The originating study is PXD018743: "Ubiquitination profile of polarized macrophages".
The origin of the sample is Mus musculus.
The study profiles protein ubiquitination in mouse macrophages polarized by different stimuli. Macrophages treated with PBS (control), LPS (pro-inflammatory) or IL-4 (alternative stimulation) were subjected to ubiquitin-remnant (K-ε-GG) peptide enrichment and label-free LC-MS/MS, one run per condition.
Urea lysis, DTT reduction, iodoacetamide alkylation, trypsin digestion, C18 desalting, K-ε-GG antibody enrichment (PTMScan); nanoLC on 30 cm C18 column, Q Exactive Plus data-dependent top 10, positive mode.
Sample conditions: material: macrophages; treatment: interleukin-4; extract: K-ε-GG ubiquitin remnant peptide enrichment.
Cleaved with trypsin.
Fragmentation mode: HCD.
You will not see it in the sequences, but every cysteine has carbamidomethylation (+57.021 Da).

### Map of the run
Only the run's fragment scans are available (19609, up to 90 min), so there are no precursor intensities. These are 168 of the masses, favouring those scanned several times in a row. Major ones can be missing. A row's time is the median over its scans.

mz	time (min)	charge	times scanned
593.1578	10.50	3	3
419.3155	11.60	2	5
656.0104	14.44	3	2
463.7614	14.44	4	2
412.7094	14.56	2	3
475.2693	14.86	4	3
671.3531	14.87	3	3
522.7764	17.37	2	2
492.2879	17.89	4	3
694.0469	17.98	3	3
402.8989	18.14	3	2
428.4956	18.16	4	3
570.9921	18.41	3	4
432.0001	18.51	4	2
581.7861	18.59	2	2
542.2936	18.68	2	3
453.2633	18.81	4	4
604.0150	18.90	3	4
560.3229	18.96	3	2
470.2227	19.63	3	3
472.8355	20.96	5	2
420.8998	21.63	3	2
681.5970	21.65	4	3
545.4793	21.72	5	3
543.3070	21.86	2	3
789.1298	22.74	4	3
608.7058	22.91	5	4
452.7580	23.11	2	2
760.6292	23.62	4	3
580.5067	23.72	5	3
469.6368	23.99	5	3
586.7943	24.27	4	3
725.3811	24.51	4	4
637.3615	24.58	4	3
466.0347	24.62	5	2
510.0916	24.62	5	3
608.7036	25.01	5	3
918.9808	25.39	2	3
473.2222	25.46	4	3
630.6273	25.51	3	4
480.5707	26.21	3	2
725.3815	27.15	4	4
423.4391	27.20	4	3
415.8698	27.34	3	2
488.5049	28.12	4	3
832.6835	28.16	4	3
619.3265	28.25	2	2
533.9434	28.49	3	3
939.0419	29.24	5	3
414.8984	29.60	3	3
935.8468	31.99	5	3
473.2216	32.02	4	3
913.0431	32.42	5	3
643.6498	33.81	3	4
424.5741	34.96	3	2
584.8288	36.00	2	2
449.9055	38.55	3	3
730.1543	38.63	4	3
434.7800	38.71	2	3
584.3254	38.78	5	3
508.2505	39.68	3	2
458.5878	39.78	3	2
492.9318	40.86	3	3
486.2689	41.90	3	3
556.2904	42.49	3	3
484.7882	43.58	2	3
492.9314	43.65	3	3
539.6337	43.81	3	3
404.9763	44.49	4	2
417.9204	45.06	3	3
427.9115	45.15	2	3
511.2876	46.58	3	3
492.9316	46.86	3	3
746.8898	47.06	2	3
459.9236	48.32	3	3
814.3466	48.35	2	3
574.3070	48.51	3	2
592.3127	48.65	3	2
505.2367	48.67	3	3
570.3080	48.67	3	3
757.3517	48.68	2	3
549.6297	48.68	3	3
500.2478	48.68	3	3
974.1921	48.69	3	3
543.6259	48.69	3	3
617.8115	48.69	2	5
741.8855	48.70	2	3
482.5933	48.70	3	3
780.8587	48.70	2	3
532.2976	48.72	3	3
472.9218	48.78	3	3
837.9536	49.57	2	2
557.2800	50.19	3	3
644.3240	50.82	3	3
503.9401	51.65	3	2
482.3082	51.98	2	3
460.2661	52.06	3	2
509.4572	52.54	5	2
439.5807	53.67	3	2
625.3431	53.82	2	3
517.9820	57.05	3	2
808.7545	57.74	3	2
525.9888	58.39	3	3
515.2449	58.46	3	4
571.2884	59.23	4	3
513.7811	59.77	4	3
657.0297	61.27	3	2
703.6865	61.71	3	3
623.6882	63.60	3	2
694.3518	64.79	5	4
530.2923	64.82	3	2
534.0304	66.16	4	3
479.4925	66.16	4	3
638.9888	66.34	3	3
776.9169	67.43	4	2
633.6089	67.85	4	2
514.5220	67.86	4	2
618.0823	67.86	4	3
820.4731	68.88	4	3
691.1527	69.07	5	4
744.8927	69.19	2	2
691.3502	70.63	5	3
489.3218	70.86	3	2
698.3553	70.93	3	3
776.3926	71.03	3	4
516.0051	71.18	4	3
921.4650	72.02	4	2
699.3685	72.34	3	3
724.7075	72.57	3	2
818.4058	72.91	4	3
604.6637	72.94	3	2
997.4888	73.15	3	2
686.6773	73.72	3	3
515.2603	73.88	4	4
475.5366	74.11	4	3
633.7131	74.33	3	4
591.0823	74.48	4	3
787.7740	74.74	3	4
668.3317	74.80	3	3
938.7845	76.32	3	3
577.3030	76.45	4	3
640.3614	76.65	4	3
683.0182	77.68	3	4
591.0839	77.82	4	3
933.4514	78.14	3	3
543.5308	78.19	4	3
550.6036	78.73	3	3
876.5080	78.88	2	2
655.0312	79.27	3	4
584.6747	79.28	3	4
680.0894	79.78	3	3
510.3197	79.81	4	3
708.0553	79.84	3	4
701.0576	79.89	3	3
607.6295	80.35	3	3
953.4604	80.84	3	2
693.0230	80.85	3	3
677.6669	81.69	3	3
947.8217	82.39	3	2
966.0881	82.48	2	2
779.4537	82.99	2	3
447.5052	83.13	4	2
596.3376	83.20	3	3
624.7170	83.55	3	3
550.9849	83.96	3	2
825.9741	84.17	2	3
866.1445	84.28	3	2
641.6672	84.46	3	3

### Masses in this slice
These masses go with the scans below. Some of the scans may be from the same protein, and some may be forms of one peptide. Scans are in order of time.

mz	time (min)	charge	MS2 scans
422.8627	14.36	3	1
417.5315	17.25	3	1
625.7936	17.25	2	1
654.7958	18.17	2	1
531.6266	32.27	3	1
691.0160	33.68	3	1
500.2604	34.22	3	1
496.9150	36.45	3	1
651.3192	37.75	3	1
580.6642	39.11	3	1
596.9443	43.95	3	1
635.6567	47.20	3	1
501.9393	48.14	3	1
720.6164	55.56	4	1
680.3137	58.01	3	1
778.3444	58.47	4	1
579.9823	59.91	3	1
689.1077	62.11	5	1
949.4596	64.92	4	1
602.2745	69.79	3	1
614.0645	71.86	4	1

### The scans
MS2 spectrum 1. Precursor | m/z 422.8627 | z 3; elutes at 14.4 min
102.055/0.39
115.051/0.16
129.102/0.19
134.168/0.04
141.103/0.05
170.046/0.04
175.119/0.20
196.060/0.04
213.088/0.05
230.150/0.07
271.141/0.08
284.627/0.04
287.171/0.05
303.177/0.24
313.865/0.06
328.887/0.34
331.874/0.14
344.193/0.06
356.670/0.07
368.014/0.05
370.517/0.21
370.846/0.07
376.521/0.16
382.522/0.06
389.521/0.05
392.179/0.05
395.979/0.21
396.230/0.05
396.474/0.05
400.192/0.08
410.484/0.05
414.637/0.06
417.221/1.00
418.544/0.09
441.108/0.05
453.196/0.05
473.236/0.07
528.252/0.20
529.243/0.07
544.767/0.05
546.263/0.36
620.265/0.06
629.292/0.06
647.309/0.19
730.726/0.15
Likeliest peptide: TK(gg)EM(ox)TENQR
Est. probability: 0.99
Protein: Macrophage scavenger receptor types I and II (Msr1, P30204)
Ion assignments:
102.06  E immonium
175.12  y1+
303.18  y2+
344.19  b2+
400.19  y3-NH3+
417.22  y3+
453.20  y7-H2O++
473.24  b3+
528.25  y4-H2O+
529.24  y4-NH3+
546.26  y4+
620.27  b4+
647.31  y5+

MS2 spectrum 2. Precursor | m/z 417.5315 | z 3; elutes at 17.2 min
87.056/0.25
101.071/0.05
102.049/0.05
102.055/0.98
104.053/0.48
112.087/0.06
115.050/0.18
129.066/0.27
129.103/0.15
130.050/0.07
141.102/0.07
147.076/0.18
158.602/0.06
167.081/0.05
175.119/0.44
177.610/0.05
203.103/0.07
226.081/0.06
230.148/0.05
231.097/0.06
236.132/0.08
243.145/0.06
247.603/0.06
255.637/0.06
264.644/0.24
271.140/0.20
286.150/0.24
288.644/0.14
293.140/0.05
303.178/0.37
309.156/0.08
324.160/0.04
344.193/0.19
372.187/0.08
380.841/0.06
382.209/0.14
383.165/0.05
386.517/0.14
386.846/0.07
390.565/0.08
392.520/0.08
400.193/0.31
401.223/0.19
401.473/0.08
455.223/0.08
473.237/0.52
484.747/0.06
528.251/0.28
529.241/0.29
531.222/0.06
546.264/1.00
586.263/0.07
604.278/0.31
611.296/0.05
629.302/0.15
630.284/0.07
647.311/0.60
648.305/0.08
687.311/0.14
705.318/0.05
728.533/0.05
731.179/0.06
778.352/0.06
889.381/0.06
Compared with scan 1, the neutral mass is about 15.99 Da lighter. Shared peaks include scan 1's b2+, b3+, y1+, y2+, y4+ and y5+. Shifted by that mass: that scan's b4+ to 604.28.
Likeliest peptide: TK(gg)EMTENQR
Est. probability: 0.99
Protein: Macrophage scavenger receptor types I and II (Msr1, P30204)
Ion assignments:
87.06  N immonium
101.07  Q immonium
102.06  E immonium
104.05  M immonium
112.09  R-NH3 immonium
175.12  y1+
203.10  internal TE-CO
231.10  internal TE
286.15  y2-NH3+
303.18  y2+
324.16  y5++
344.19  b2+
372.19  internal K(gg)E
400.19  y3-NH3+
455.22  b3-H2O+
473.24  b3+
528.25  y4-H2O+
529.24  y4-NH3+
546.26  y4+
586.26  b4-H2O+
604.28  b4+
629.30  y5-H2O+
630.28  y5-NH3+
647.31  y5+
687.31  b5-H2O+
705.32  b5+
778.35  y6+
889.38  y7-H2O+

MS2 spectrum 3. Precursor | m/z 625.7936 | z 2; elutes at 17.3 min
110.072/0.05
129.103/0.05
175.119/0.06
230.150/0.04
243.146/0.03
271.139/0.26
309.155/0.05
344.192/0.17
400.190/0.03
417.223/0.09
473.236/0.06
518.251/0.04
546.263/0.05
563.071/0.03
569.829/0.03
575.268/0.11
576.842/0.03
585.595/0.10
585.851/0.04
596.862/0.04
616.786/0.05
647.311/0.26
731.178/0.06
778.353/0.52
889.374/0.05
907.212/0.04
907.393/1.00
The same neutral mass as scan 2, at another charge and at about the same time. Recurring here: scan 2's b2+, b3+, y1+, y4+, y5+ and y6+.
Likeliest peptide: TK(gg)EMTENQR
Est. probability: 0.99
Protein: Macrophage scavenger receptor types I and II (Msr1, P30204)
Ion assignments:
175.12  y1+
344.19  b2+
400.19  y3-NH3+
417.22  y3+
473.24  b3+
546.26  y4+
575.27  y8++
616.79  prec-H2O++
647.31  y5+
778.35  y6+
889.37  y7-H2O+
907.39  y7+

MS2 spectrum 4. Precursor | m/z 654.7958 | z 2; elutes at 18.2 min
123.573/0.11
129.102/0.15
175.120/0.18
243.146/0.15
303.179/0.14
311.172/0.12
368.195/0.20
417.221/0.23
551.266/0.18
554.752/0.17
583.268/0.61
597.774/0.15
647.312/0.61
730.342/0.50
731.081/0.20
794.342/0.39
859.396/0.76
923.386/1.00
Against scan 1, the neutral mass is about 42.01 Da heavier. The peaks in common include that scan's y1+, y2+, y3+ and y5+.
Likeliest peptide: (ac)-TK(gg)EM(ox)TENQR
Est. probability: 0.99
Protein: Macrophage scavenger receptor types I and II (Msr1, P30204)
Ion assignments:
175.12  y1+
303.18  y2+
368.20  b2-H2O+
417.22  y3+
551.27  y8-CH4SO++
583.27  y8++
647.31  y5+
794.34  y6+
859.40  y7-CH4SO+
923.39  y7+

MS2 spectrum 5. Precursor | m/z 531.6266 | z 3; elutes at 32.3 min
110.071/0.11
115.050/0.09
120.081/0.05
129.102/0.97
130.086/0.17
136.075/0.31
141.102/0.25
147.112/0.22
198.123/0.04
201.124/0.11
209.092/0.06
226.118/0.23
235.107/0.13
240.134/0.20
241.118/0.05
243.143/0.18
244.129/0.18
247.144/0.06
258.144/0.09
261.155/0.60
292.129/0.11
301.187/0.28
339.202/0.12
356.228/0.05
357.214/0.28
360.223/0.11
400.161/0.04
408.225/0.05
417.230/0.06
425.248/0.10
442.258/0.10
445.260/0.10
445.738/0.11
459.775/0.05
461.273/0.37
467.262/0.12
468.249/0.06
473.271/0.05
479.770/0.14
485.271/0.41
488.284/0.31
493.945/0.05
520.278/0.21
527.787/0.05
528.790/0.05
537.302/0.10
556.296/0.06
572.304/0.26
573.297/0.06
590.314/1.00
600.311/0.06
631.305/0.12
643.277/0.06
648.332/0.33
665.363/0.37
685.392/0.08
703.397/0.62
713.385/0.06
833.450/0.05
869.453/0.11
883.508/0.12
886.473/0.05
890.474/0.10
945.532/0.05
Likeliest peptide: unidentified

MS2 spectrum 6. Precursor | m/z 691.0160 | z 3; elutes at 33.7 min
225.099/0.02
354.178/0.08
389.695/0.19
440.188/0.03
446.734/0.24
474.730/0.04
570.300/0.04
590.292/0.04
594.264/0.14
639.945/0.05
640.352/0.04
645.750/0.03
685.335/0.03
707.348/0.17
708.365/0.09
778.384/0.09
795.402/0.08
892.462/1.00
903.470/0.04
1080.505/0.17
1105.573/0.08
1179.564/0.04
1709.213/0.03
Likeliest peptide: HSAGSPGIASTNVPSYQK(gg)R
Est. probability: 0.99
Protein: Myotubularin-related protein 13 (Sbf2, E9PXF8)
Ion assignments:
225.10  b2+
354.18  b8++
389.70  b9++
440.19  b5+
446.73  y6++
474.73  b11-H2O++
590.29  b13++
594.26  b7+
685.34  prec-NH3+++
707.35  b8+
708.37  y4+
778.38  b9+
795.40  y5+
892.46  y6+
1080.51  b12+
1105.57  y8+
1179.56  b13+

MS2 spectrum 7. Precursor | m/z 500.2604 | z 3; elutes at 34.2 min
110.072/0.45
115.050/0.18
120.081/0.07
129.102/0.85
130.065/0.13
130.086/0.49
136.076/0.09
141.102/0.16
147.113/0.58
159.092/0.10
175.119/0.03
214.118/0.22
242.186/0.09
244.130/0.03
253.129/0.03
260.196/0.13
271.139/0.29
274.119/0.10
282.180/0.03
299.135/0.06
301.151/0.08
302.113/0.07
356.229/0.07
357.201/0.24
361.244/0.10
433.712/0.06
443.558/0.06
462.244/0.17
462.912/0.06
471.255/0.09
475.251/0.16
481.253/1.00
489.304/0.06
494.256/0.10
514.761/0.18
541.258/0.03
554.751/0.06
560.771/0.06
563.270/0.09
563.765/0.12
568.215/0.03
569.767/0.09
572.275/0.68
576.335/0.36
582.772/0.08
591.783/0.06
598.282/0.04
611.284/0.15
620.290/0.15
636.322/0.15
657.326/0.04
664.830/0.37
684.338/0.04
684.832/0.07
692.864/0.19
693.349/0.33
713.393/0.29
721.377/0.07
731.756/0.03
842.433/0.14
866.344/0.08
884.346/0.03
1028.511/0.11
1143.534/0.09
Likeliest peptide: LK(gg)DWEHSQTLK
Est. probability: 0.99
Protein: Macrophage scavenger receptor types I and II (Msr1, P30204)
Ion assignments:
110.07  H immonium
129.10  y1-H2O+
130.09  y1-NH3+
147.11  y1+
159.09  W immonium
242.19  y2-H2O+
260.20  y2+
274.12  internal DW-CO
302.11  internal DW
356.23  b2+
357.20  y6++
361.24  y3+
471.26  b3+
489.30  y4+
494.26  prec-H2O+++
514.76  y8++
563.27  y9-H2O++
563.77  y9-NH3++
568.22  internal DWEH
569.77  b8++
572.28  y9++
576.34  y5+
611.28  b9-H2O++
620.29  b9++
684.34  y10-H2O++
684.83  y10-NH3++
693.35  y10++
713.39  y6+
842.43  y7+
1028.51  y8+
1143.53  y9+

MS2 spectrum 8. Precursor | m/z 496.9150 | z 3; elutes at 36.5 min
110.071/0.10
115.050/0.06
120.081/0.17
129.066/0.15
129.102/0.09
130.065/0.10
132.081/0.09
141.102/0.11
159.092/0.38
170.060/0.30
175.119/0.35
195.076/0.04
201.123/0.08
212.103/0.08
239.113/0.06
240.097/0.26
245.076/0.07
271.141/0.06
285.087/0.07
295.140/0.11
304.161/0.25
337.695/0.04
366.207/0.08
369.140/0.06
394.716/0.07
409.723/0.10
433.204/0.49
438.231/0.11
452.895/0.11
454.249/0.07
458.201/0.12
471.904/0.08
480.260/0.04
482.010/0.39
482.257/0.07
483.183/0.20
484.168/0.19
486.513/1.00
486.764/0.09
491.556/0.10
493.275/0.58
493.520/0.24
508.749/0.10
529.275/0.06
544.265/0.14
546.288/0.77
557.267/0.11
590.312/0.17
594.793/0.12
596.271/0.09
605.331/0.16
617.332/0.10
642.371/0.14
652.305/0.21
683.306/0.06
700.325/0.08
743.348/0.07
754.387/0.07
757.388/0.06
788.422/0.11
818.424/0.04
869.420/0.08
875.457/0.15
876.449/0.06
Likeliest peptide: QQEDISK(gg)LEER
Est. probability: 0.99
Protein: Macrophage scavenger receptor types I and II (Msr1, P30204)
Ion assignments:
175.12  y1+
239.11  b2-H2O+
240.10  b2-NH3+
304.16  y2+
369.14  b3-NH3+
394.72  y5++
433.20  y3+
438.23  y6++
483.18  b4-H2O+
484.17  b4-NH3+
546.29  y4+
596.27  b5-H2O+
788.42  y5+
875.46  y6+

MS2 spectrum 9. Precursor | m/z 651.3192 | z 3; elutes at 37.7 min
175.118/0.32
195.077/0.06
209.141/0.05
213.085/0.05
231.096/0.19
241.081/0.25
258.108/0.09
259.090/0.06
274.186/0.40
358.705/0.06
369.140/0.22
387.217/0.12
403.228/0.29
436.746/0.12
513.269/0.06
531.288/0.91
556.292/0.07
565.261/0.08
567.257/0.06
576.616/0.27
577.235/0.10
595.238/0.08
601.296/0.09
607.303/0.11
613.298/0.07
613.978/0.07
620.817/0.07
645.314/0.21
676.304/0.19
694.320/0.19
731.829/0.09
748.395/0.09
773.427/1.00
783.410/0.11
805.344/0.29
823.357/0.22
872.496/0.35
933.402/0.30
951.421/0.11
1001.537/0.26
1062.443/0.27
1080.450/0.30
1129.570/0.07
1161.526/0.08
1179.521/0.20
Likeliest peptide: EEQAHVEQEVK(gg)QEVR
Est. probability: 0.99
Protein: Macrophage scavenger receptor types I and II (Msr1, P30204)
Ion assignments:
175.12  y1+
231.10  a2+
241.08  b2-H2O+
258.11  internal EQ
259.09  b2+
274.19  y2+
369.14  b3-H2O+
387.22  y5++
403.23  y3+
436.75  y6++
513.27  y4-H2O+
531.29  y4+
556.29  y8-H2O++
577.24  b5-H2O+
595.24  b5+
620.82  y9-H2O++
645.31  prec-H2O+++
676.30  b6-H2O+
694.32  b6+
773.43  y5+
783.41  y12++
805.34  b7-H2O+
823.36  b7+
872.50  y6+
933.40  b8-H2O+
951.42  b8+
1001.54  y7+
1062.44  b9-H2O+
1080.45  b9+
1161.53  b10-H2O+
1179.52  b10+

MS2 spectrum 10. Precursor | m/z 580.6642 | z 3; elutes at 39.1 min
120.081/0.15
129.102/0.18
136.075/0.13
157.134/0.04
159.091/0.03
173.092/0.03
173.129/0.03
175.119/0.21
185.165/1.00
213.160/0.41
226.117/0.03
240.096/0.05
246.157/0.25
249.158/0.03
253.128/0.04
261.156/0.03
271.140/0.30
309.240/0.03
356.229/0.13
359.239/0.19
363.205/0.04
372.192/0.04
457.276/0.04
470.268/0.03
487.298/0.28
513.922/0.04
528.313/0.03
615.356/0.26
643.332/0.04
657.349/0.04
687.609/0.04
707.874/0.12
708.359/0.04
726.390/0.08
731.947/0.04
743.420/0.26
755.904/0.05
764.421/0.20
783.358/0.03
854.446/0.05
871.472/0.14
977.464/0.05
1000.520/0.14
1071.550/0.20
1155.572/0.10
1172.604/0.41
Likeliest peptide: LVLK(gg)TAEQQQQLAR
Est. probability: 0.99
Protein: Tumor necrosis factor alpha-induced protein 2 (Tnfaip2, Q61333)
Ion assignments:
173.09  internal TA
175.12  y1+
185.17  a2+
213.16  b2+
246.16  y2+
356.23  internal LK(gg)
359.24  y3+
457.28  internal LK(gg)T
470.27  y4-NH3+
487.30  y4+
528.31  internal LK(gg)TA
615.36  y5+
707.87  y11++
726.39  y6-NH3+
743.42  y6+
755.90  y12-NH3++
764.42  y12++
854.45  y7-NH3+
871.47  y7+
1000.52  y8+
1071.55  y9+
1155.57  y10-NH3+
1172.60  y10+

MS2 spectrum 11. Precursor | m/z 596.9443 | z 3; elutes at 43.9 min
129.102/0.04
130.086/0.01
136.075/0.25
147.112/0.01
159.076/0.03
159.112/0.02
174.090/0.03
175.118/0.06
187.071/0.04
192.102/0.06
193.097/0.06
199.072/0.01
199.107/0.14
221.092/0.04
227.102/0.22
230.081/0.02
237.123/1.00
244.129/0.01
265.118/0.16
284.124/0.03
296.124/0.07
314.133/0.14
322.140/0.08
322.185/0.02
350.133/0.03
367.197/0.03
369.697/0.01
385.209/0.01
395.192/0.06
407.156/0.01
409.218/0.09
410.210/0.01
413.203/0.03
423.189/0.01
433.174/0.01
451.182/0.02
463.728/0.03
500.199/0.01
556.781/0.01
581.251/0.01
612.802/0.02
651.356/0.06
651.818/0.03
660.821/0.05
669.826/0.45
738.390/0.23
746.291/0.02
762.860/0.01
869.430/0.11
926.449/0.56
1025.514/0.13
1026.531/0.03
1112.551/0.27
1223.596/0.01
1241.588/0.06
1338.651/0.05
Likeliest peptide: TYGEPESVGMSK(gg)SFR
Est. probability: 0.99
Protein: Emerin (Emd, O08579)
Ion assignments:
136.08  Y immonium
159.08  internal GE-CO
175.12  y1+
187.07  internal GE
193.10  internal YG-CO
199.11  internal EP-CO
221.09  internal YG
227.10  internal EP
237.12  a2+
244.13  internal SVG
265.12  b2+
284.12  internal GEP
296.12  internal PES-H2O
314.13  internal PES
322.14  b3+
322.19  y2+
350.13  internal YGE
369.70  y5++
409.22  y3+
413.20  internal PESV
423.19  a4+
433.17  b4-H2O+
451.18  b4+
463.73  y7++
556.78  y9++
651.36  y4+
660.82  y11-H2O++
669.83  y11++
738.39  y5+
746.29  b7-H2O+
762.86  y13++
869.43  y6+
926.45  y7+
1025.51  y8+
1112.55  y9+
1223.60  y10-H2O+
1241.59  y10+
1338.65  y11+

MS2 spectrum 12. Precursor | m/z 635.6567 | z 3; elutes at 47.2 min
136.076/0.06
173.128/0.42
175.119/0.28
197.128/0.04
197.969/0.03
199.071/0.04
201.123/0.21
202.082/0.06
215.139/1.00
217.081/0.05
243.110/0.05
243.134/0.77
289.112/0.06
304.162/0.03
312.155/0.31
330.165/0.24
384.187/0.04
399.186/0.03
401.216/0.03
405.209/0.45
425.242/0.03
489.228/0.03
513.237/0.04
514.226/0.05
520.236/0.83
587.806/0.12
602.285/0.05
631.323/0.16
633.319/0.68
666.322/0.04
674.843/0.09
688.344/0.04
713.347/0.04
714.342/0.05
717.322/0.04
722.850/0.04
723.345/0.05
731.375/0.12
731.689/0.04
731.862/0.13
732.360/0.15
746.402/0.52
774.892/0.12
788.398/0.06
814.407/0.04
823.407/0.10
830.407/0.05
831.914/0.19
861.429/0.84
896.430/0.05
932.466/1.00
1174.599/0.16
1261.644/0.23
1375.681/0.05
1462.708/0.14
Likeliest peptide: IESISNSK(gg)ADLIDTER
Est. probability: 0.99
Protein: Macrophage scavenger receptor types I and II (Msr1, P30204)
Ion assignments:
173.13  internal SI-CO
175.12  y1+
199.07  internal ES-H2O
201.12  internal SI
202.08  internal SN
215.14  a2+
217.08  internal ES
243.13  b2+
289.11  internal SNS
304.16  y2+
312.16  b3-H2O+
330.17  b3+
401.22  internal SK(gg)A
405.21  y3+
425.24  b4-H2O+
520.24  y4+
587.81  y9++
631.32  y10++
633.32  y5+
688.34  y11++
713.35  b7-H2O+
722.85  y12-H2O++
723.35  y12-NH3++
731.86  y12++
732.36  y12++ 13C
746.40  y6+
788.40  y13++
823.41  y14-NH3++
831.91  y14++
861.43  y7+
896.43  y15++
932.47  y8+
1174.60  y9+
1261.64  y10+
1375.68  y11+
1462.71  y12+

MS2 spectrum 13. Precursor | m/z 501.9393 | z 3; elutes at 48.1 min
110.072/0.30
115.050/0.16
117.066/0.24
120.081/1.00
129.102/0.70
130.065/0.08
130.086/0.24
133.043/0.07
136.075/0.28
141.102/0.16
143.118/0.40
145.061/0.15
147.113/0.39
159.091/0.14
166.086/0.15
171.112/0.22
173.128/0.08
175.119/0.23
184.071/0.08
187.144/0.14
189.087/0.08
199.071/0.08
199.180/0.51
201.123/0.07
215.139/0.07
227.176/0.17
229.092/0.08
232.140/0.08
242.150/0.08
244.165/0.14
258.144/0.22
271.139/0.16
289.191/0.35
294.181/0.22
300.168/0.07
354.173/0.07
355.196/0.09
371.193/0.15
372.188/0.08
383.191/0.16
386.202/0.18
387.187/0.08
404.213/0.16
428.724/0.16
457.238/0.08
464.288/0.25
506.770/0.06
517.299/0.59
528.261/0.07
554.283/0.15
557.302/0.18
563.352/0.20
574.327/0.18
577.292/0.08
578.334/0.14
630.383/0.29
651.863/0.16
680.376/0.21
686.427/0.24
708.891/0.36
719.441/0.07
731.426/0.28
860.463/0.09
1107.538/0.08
Likeliest peptide: SGGFHGK(gg)GVVGLFK
Est. probability: 0.99
Protein: Myotubularin-related protein 13 (Sbf2, E9PXF8)
Ion assignments:
110.07  H immonium
117.07  a2+
120.08  F immonium
129.10  y1-H2O+
130.09  y1-NH3+
145.06  b2+
147.11  y1+
184.07  b3-H2O+
294.18  y2+
464.29  y4+
563.35  y5+
578.33  y10++
651.86  y11++
680.38  y12++
708.89  y13++
719.44  y7+

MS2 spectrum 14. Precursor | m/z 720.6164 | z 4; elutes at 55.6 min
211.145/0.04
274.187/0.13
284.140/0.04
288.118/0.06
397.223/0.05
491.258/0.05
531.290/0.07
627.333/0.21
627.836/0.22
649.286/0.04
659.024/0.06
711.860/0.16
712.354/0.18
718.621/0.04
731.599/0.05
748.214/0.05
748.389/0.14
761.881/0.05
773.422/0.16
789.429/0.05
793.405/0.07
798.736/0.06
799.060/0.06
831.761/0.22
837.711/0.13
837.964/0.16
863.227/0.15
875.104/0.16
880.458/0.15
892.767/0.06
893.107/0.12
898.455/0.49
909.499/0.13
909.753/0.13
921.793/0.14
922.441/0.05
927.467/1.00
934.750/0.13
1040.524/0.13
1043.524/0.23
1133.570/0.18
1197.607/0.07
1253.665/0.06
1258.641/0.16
Against scan 9, this peptide measures about 927.50 Da heavier. Shared peaks include scan 9's y2+, y4+ and y5+.
Likeliest peptide: VSAEVQSVKEEQAHVEQEVK(gg)QEVR
Est. probability: 0.90
Protein: Macrophage scavenger receptor types I and II (Msr1, P30204)
Ion assignments:
274.19  y2+
288.12  internal SAE
531.29  y4+
761.88  b14++
773.42  y5+
798.74  y19+++
831.76  y20+++
898.46  y22+++
927.47  y23+++
1040.52  y16++
1133.57  y18++
1197.61  y19++
1258.64  y9+

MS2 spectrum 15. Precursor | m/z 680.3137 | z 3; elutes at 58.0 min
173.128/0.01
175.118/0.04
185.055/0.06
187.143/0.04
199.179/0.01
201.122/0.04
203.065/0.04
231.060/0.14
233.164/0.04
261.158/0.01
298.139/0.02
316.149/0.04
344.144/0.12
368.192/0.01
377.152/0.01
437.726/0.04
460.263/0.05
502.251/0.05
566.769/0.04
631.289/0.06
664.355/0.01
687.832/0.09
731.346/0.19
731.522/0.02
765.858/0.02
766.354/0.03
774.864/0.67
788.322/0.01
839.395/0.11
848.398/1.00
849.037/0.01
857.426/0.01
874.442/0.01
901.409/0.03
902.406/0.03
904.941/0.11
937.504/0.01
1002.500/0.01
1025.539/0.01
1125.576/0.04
Likeliest peptide: DDIFSSLEEEGK(gg)DRER
Est. probability: 0.99
Protein: Emerin (Emd, O08579)
Ion assignments:
173.13  internal SL-CO
175.12  y1+
201.12  internal SL
203.07  a2+
231.06  b2+
233.16  internal IF-CO
261.16  internal IF
316.15  a3+
344.14  b3+
437.73  y6++
460.26  y3+
502.25  y7++
566.77  y8++
631.29  y9++
687.83  y10++
731.35  y11++
765.86  y12-H2O++
766.35  y12-NH3++
774.86  y12++
839.40  y13-H2O++
848.40  y13++
857.43  y6-NH3+
874.44  y6+
904.94  y14++

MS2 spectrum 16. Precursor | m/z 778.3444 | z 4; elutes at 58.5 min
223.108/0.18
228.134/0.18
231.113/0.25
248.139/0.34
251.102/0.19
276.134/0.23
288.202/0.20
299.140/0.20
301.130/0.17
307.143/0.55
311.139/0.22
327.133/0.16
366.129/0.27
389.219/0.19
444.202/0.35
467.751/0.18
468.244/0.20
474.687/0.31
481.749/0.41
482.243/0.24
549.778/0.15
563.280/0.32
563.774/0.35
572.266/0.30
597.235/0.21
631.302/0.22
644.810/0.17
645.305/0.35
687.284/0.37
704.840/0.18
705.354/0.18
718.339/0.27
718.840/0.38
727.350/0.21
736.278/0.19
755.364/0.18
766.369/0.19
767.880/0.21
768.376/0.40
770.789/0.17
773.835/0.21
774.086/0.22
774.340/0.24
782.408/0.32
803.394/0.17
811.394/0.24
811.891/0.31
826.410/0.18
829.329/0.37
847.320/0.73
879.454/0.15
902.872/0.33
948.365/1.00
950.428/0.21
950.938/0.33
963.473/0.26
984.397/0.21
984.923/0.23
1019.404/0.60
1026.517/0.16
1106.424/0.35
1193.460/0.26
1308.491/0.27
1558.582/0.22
Likeliest peptide: QFLKYYHYYFVSYDSSATCDQHCK
Est. probability: 0.99
Protein: Cyclic GMP-AMP phosphodiesterase SMPDL3A (Smpdl3a, P70158)
Ion assignments:
223.11  internal SY-CO
248.14  a2+
251.10  internal SY
276.13  b2+
299.14  internal YY-CO
301.13  internal YH
307.14  y2+
311.14  internal YF
327.13  internal YY
366.13  internal SYD
389.22  b3+
444.20  y3+
474.69  y7++
481.75  b7-H2O++
482.24  b7-NH3++
563.28  b8-H2O++
563.77  b8-NH3++
572.27  y4+
597.24  y10++
644.81  b9-H2O++
645.31  b9-NH3++
687.28  y5+
718.34  b10-H2O++
718.84  b10-NH3++
727.35  b10++
736.28  y12++
767.88  b11-H2O++
768.38  b11-NH3++
770.79  y13-H2O++
773.84  prec-H2O++++
774.09  prec-NH3++++
774.34  prec-NH3++++ 13C
811.39  b12-H2O++
811.89  b12-NH3++
826.41  b6-NH3+
829.33  y14++
847.32  y6+
902.87  y15++
948.37  y7+
950.43  b14-H2O++
950.94  b14-NH3++
963.47  b7-NH3+
984.40  y16++
1019.40  y8+
1106.42  y9+
1193.46  y10+
1308.49  y11+
1558.58  y13+

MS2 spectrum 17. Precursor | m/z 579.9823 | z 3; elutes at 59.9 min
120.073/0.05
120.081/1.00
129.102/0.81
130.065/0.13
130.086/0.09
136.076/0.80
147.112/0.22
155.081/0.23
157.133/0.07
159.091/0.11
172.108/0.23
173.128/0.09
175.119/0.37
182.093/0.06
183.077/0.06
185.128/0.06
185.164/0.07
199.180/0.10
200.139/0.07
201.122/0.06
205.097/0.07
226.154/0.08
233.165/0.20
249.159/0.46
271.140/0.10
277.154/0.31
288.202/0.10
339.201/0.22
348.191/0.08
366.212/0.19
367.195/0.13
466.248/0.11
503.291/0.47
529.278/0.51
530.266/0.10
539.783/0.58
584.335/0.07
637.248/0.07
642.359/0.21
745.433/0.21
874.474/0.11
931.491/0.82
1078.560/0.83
Likeliest peptide: QAALYIFGEK(gg)SQLR
Est. probability: 0.99
Protein: Myotubularin-related protein 13 (Sbf2, E9PXF8)
Ion assignments:
120.08  F immonium
136.08  Y immonium
157.13  internal AL-CO
172.11  a2+
175.12  y1+
182.09  b2-H2O+
183.08  b2-NH3+
185.13  internal AL
205.10  internal FG
249.16  internal LY-CO
271.14  b3+
277.15  internal LY
288.20  y2+
348.19  internal ALY
366.21  b4-H2O+
367.20  b4-NH3+
466.25  y7++
503.29  y4+
529.28  b5-H2O+
530.27  b5-NH3+
539.78  y8++
642.36  b6-H2O+
745.43  y5+
874.47  y6+
931.49  y7+
1078.56  y8+

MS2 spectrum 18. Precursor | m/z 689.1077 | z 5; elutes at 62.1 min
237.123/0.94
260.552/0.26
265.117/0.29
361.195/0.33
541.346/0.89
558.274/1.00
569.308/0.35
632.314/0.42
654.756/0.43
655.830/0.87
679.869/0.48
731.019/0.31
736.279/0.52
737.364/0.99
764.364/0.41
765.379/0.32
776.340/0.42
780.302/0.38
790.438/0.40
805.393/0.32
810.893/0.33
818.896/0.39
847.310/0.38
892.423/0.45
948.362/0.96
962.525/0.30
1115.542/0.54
Likeliest peptide: DSKQFLKYYHYYFVSYDSSATCDQHCK isolated at M+1
Est. probability: 0.90
Protein: Cyclic GMP-AMP phosphodiesterase SMPDL3A (Smpdl3a, P70158)
Ion assignments:
654.76  y11++
655.83  b10++
736.28  y12++
737.36  b11++
818.90  b12++
847.31  y6+
892.42  b13++
948.36  y7+

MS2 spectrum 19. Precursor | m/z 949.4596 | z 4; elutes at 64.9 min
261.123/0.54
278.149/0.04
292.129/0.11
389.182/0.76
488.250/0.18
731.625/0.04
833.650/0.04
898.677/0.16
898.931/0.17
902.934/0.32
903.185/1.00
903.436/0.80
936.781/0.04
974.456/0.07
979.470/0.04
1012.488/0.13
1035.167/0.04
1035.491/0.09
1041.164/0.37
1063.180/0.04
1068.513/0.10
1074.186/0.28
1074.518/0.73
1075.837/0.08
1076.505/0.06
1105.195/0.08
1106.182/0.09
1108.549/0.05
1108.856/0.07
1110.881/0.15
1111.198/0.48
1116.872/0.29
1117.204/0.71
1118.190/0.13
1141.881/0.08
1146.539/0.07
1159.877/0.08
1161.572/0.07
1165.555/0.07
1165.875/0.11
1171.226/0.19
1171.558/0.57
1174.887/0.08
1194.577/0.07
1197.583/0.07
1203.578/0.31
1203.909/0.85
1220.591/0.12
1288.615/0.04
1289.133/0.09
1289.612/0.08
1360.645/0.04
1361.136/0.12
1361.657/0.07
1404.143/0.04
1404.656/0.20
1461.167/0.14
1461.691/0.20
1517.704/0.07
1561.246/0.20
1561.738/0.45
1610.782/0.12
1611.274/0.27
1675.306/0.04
Likeliest peptide: no peptide assigned

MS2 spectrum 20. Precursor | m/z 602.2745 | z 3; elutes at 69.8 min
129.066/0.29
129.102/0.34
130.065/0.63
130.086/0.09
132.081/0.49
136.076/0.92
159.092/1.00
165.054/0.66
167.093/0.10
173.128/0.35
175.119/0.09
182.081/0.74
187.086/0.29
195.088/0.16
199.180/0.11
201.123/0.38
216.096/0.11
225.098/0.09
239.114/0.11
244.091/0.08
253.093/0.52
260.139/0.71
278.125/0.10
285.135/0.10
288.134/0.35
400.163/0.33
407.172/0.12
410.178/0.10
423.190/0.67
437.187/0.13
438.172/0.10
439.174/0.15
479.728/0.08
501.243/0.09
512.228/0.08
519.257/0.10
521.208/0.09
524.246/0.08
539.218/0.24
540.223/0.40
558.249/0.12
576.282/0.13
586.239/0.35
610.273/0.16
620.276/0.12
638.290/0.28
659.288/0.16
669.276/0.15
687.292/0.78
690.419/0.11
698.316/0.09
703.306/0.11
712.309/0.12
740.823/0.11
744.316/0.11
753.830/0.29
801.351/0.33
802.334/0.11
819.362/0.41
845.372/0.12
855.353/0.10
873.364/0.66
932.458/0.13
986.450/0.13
Likeliest peptide: TWDHFWLNEGHTVY
Est. probability: 0.99
Protein: Leukotriene A-4 hydrolase (Lta4h, P24527)
Ion assignments:
136.08  Y immonium
159.09  W immonium
167.09  internal GH-CO
173.13  internal TV-CO
182.08  y1+
195.09  internal GH
201.12  internal TV
216.10  internal NE-CO
225.10  internal DH-CO
239.11  internal HT
244.09  internal NE
253.09  internal DH
260.14  a2+
285.14  internal HF
288.13  b2+
400.16  internal DHF
410.18  y7++
437.19  b6++
438.17  internal NEGH
439.17  internal WDH
501.24  y4-H2O+
512.23  a4+
519.26  y4+
540.22  b4+
576.28  y5+
586.24  internal WDHF
659.29  a5+
669.28  b5-H2O+
687.29  b5+
703.31  b11-H2O++
712.31  b11++
753.83  b12-H2O++
801.35  y7-H2O+
802.33  y7-NH3+
819.36  y7+
845.37  a6+
855.35  b6-H2O+
873.36  b6+
932.46  y8+
986.45  b7+

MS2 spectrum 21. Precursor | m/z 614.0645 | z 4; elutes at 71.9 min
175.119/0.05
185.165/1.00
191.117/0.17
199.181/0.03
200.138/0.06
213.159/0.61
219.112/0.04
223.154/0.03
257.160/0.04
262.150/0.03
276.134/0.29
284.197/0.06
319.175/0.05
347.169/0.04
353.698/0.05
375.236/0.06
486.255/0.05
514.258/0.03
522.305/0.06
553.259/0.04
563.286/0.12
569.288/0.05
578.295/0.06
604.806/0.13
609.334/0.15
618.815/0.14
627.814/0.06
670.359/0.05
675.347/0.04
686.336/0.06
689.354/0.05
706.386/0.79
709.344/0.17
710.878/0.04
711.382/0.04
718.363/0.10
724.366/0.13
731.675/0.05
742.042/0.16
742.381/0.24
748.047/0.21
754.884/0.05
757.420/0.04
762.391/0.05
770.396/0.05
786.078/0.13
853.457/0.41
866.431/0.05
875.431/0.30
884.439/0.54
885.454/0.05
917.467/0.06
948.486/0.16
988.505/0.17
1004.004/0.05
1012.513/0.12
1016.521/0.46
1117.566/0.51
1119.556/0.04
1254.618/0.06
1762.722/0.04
Likeliest peptide: no reliable match

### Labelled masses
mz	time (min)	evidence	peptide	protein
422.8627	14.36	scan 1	TK(gg)EM(ox)TENQR	Msr1
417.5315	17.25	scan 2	TK(gg)EMTENQR	Msr1
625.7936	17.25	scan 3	TK(gg)EMTENQR	Msr1
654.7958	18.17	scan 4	(ac)-TK(gg)EM(ox)TENQR	Msr1
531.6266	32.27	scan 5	no label	-
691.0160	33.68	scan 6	HSAGSPGIASTNVPSYQK(gg)R	Sbf2
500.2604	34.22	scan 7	LK(gg)DWEHSQTLK	Msr1
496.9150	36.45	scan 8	QQEDISK(gg)LEER	Msr1
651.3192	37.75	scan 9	EEQAHVEQEVK(gg)QEVR	Msr1
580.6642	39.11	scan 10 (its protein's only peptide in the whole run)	LVLK(gg)TAEQQQQLAR	Tnfaip2 (rests on one peptide)
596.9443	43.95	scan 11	TYGEPESVGMSK(gg)SFR	Emd
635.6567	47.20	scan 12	IESISNSK(gg)ADLIDTER	Msr1
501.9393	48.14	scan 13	SGGFHGK(gg)GVVGLFK	Sbf2
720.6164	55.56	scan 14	VSAEVQSVKEEQAHVEQEVK(gg)QEVR	Msr1
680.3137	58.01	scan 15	DDIFSSLEEEGK(gg)DRER	Emd
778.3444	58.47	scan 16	QFLKYYHYYFVSYDSSATCDQHCK	Smpdl3a
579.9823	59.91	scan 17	QAALYIFGEK(gg)SQLR	Sbf2
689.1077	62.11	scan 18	DSKQFLKYYHYYFVSYDSSATCDQHCK isolated at M+1	Smpdl3a
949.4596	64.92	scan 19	no label	-
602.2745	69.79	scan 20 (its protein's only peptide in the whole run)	TWDHFWLNEGHTVY	Lta4h (rests on one peptide)
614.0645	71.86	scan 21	no label	-

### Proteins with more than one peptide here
- Scans 1, 2, 3, 4, 7, 8, 9, 12 and 14: 6 peptides of Macrophage scavenger receptor types I and II (Msr1, P30204). These scans cover residues 2-10, 129-144, 212-222, 226-249 and 260-270 of its 458 residues.
- Scans 6, 13 and 17: 3 peptides of Myotubularin-related protein 13 (Sbf2, E9PXF8). These scans cover residues 1195-1208, 1336-1349 and 1706-1724 of its 1872 residues.
- Scans 11 and 15: 2 peptides of Emerin (Emd, O08579). These scans cover residues 105-119 and 137-152 of its 259 residues.
- Scans 16 and 18: 2 peptides of Cyclic GMP-AMP phosphodiesterase SMPDL3A (Smpdl3a, P70158). These scans cover residues 396-422 of its 445 residues.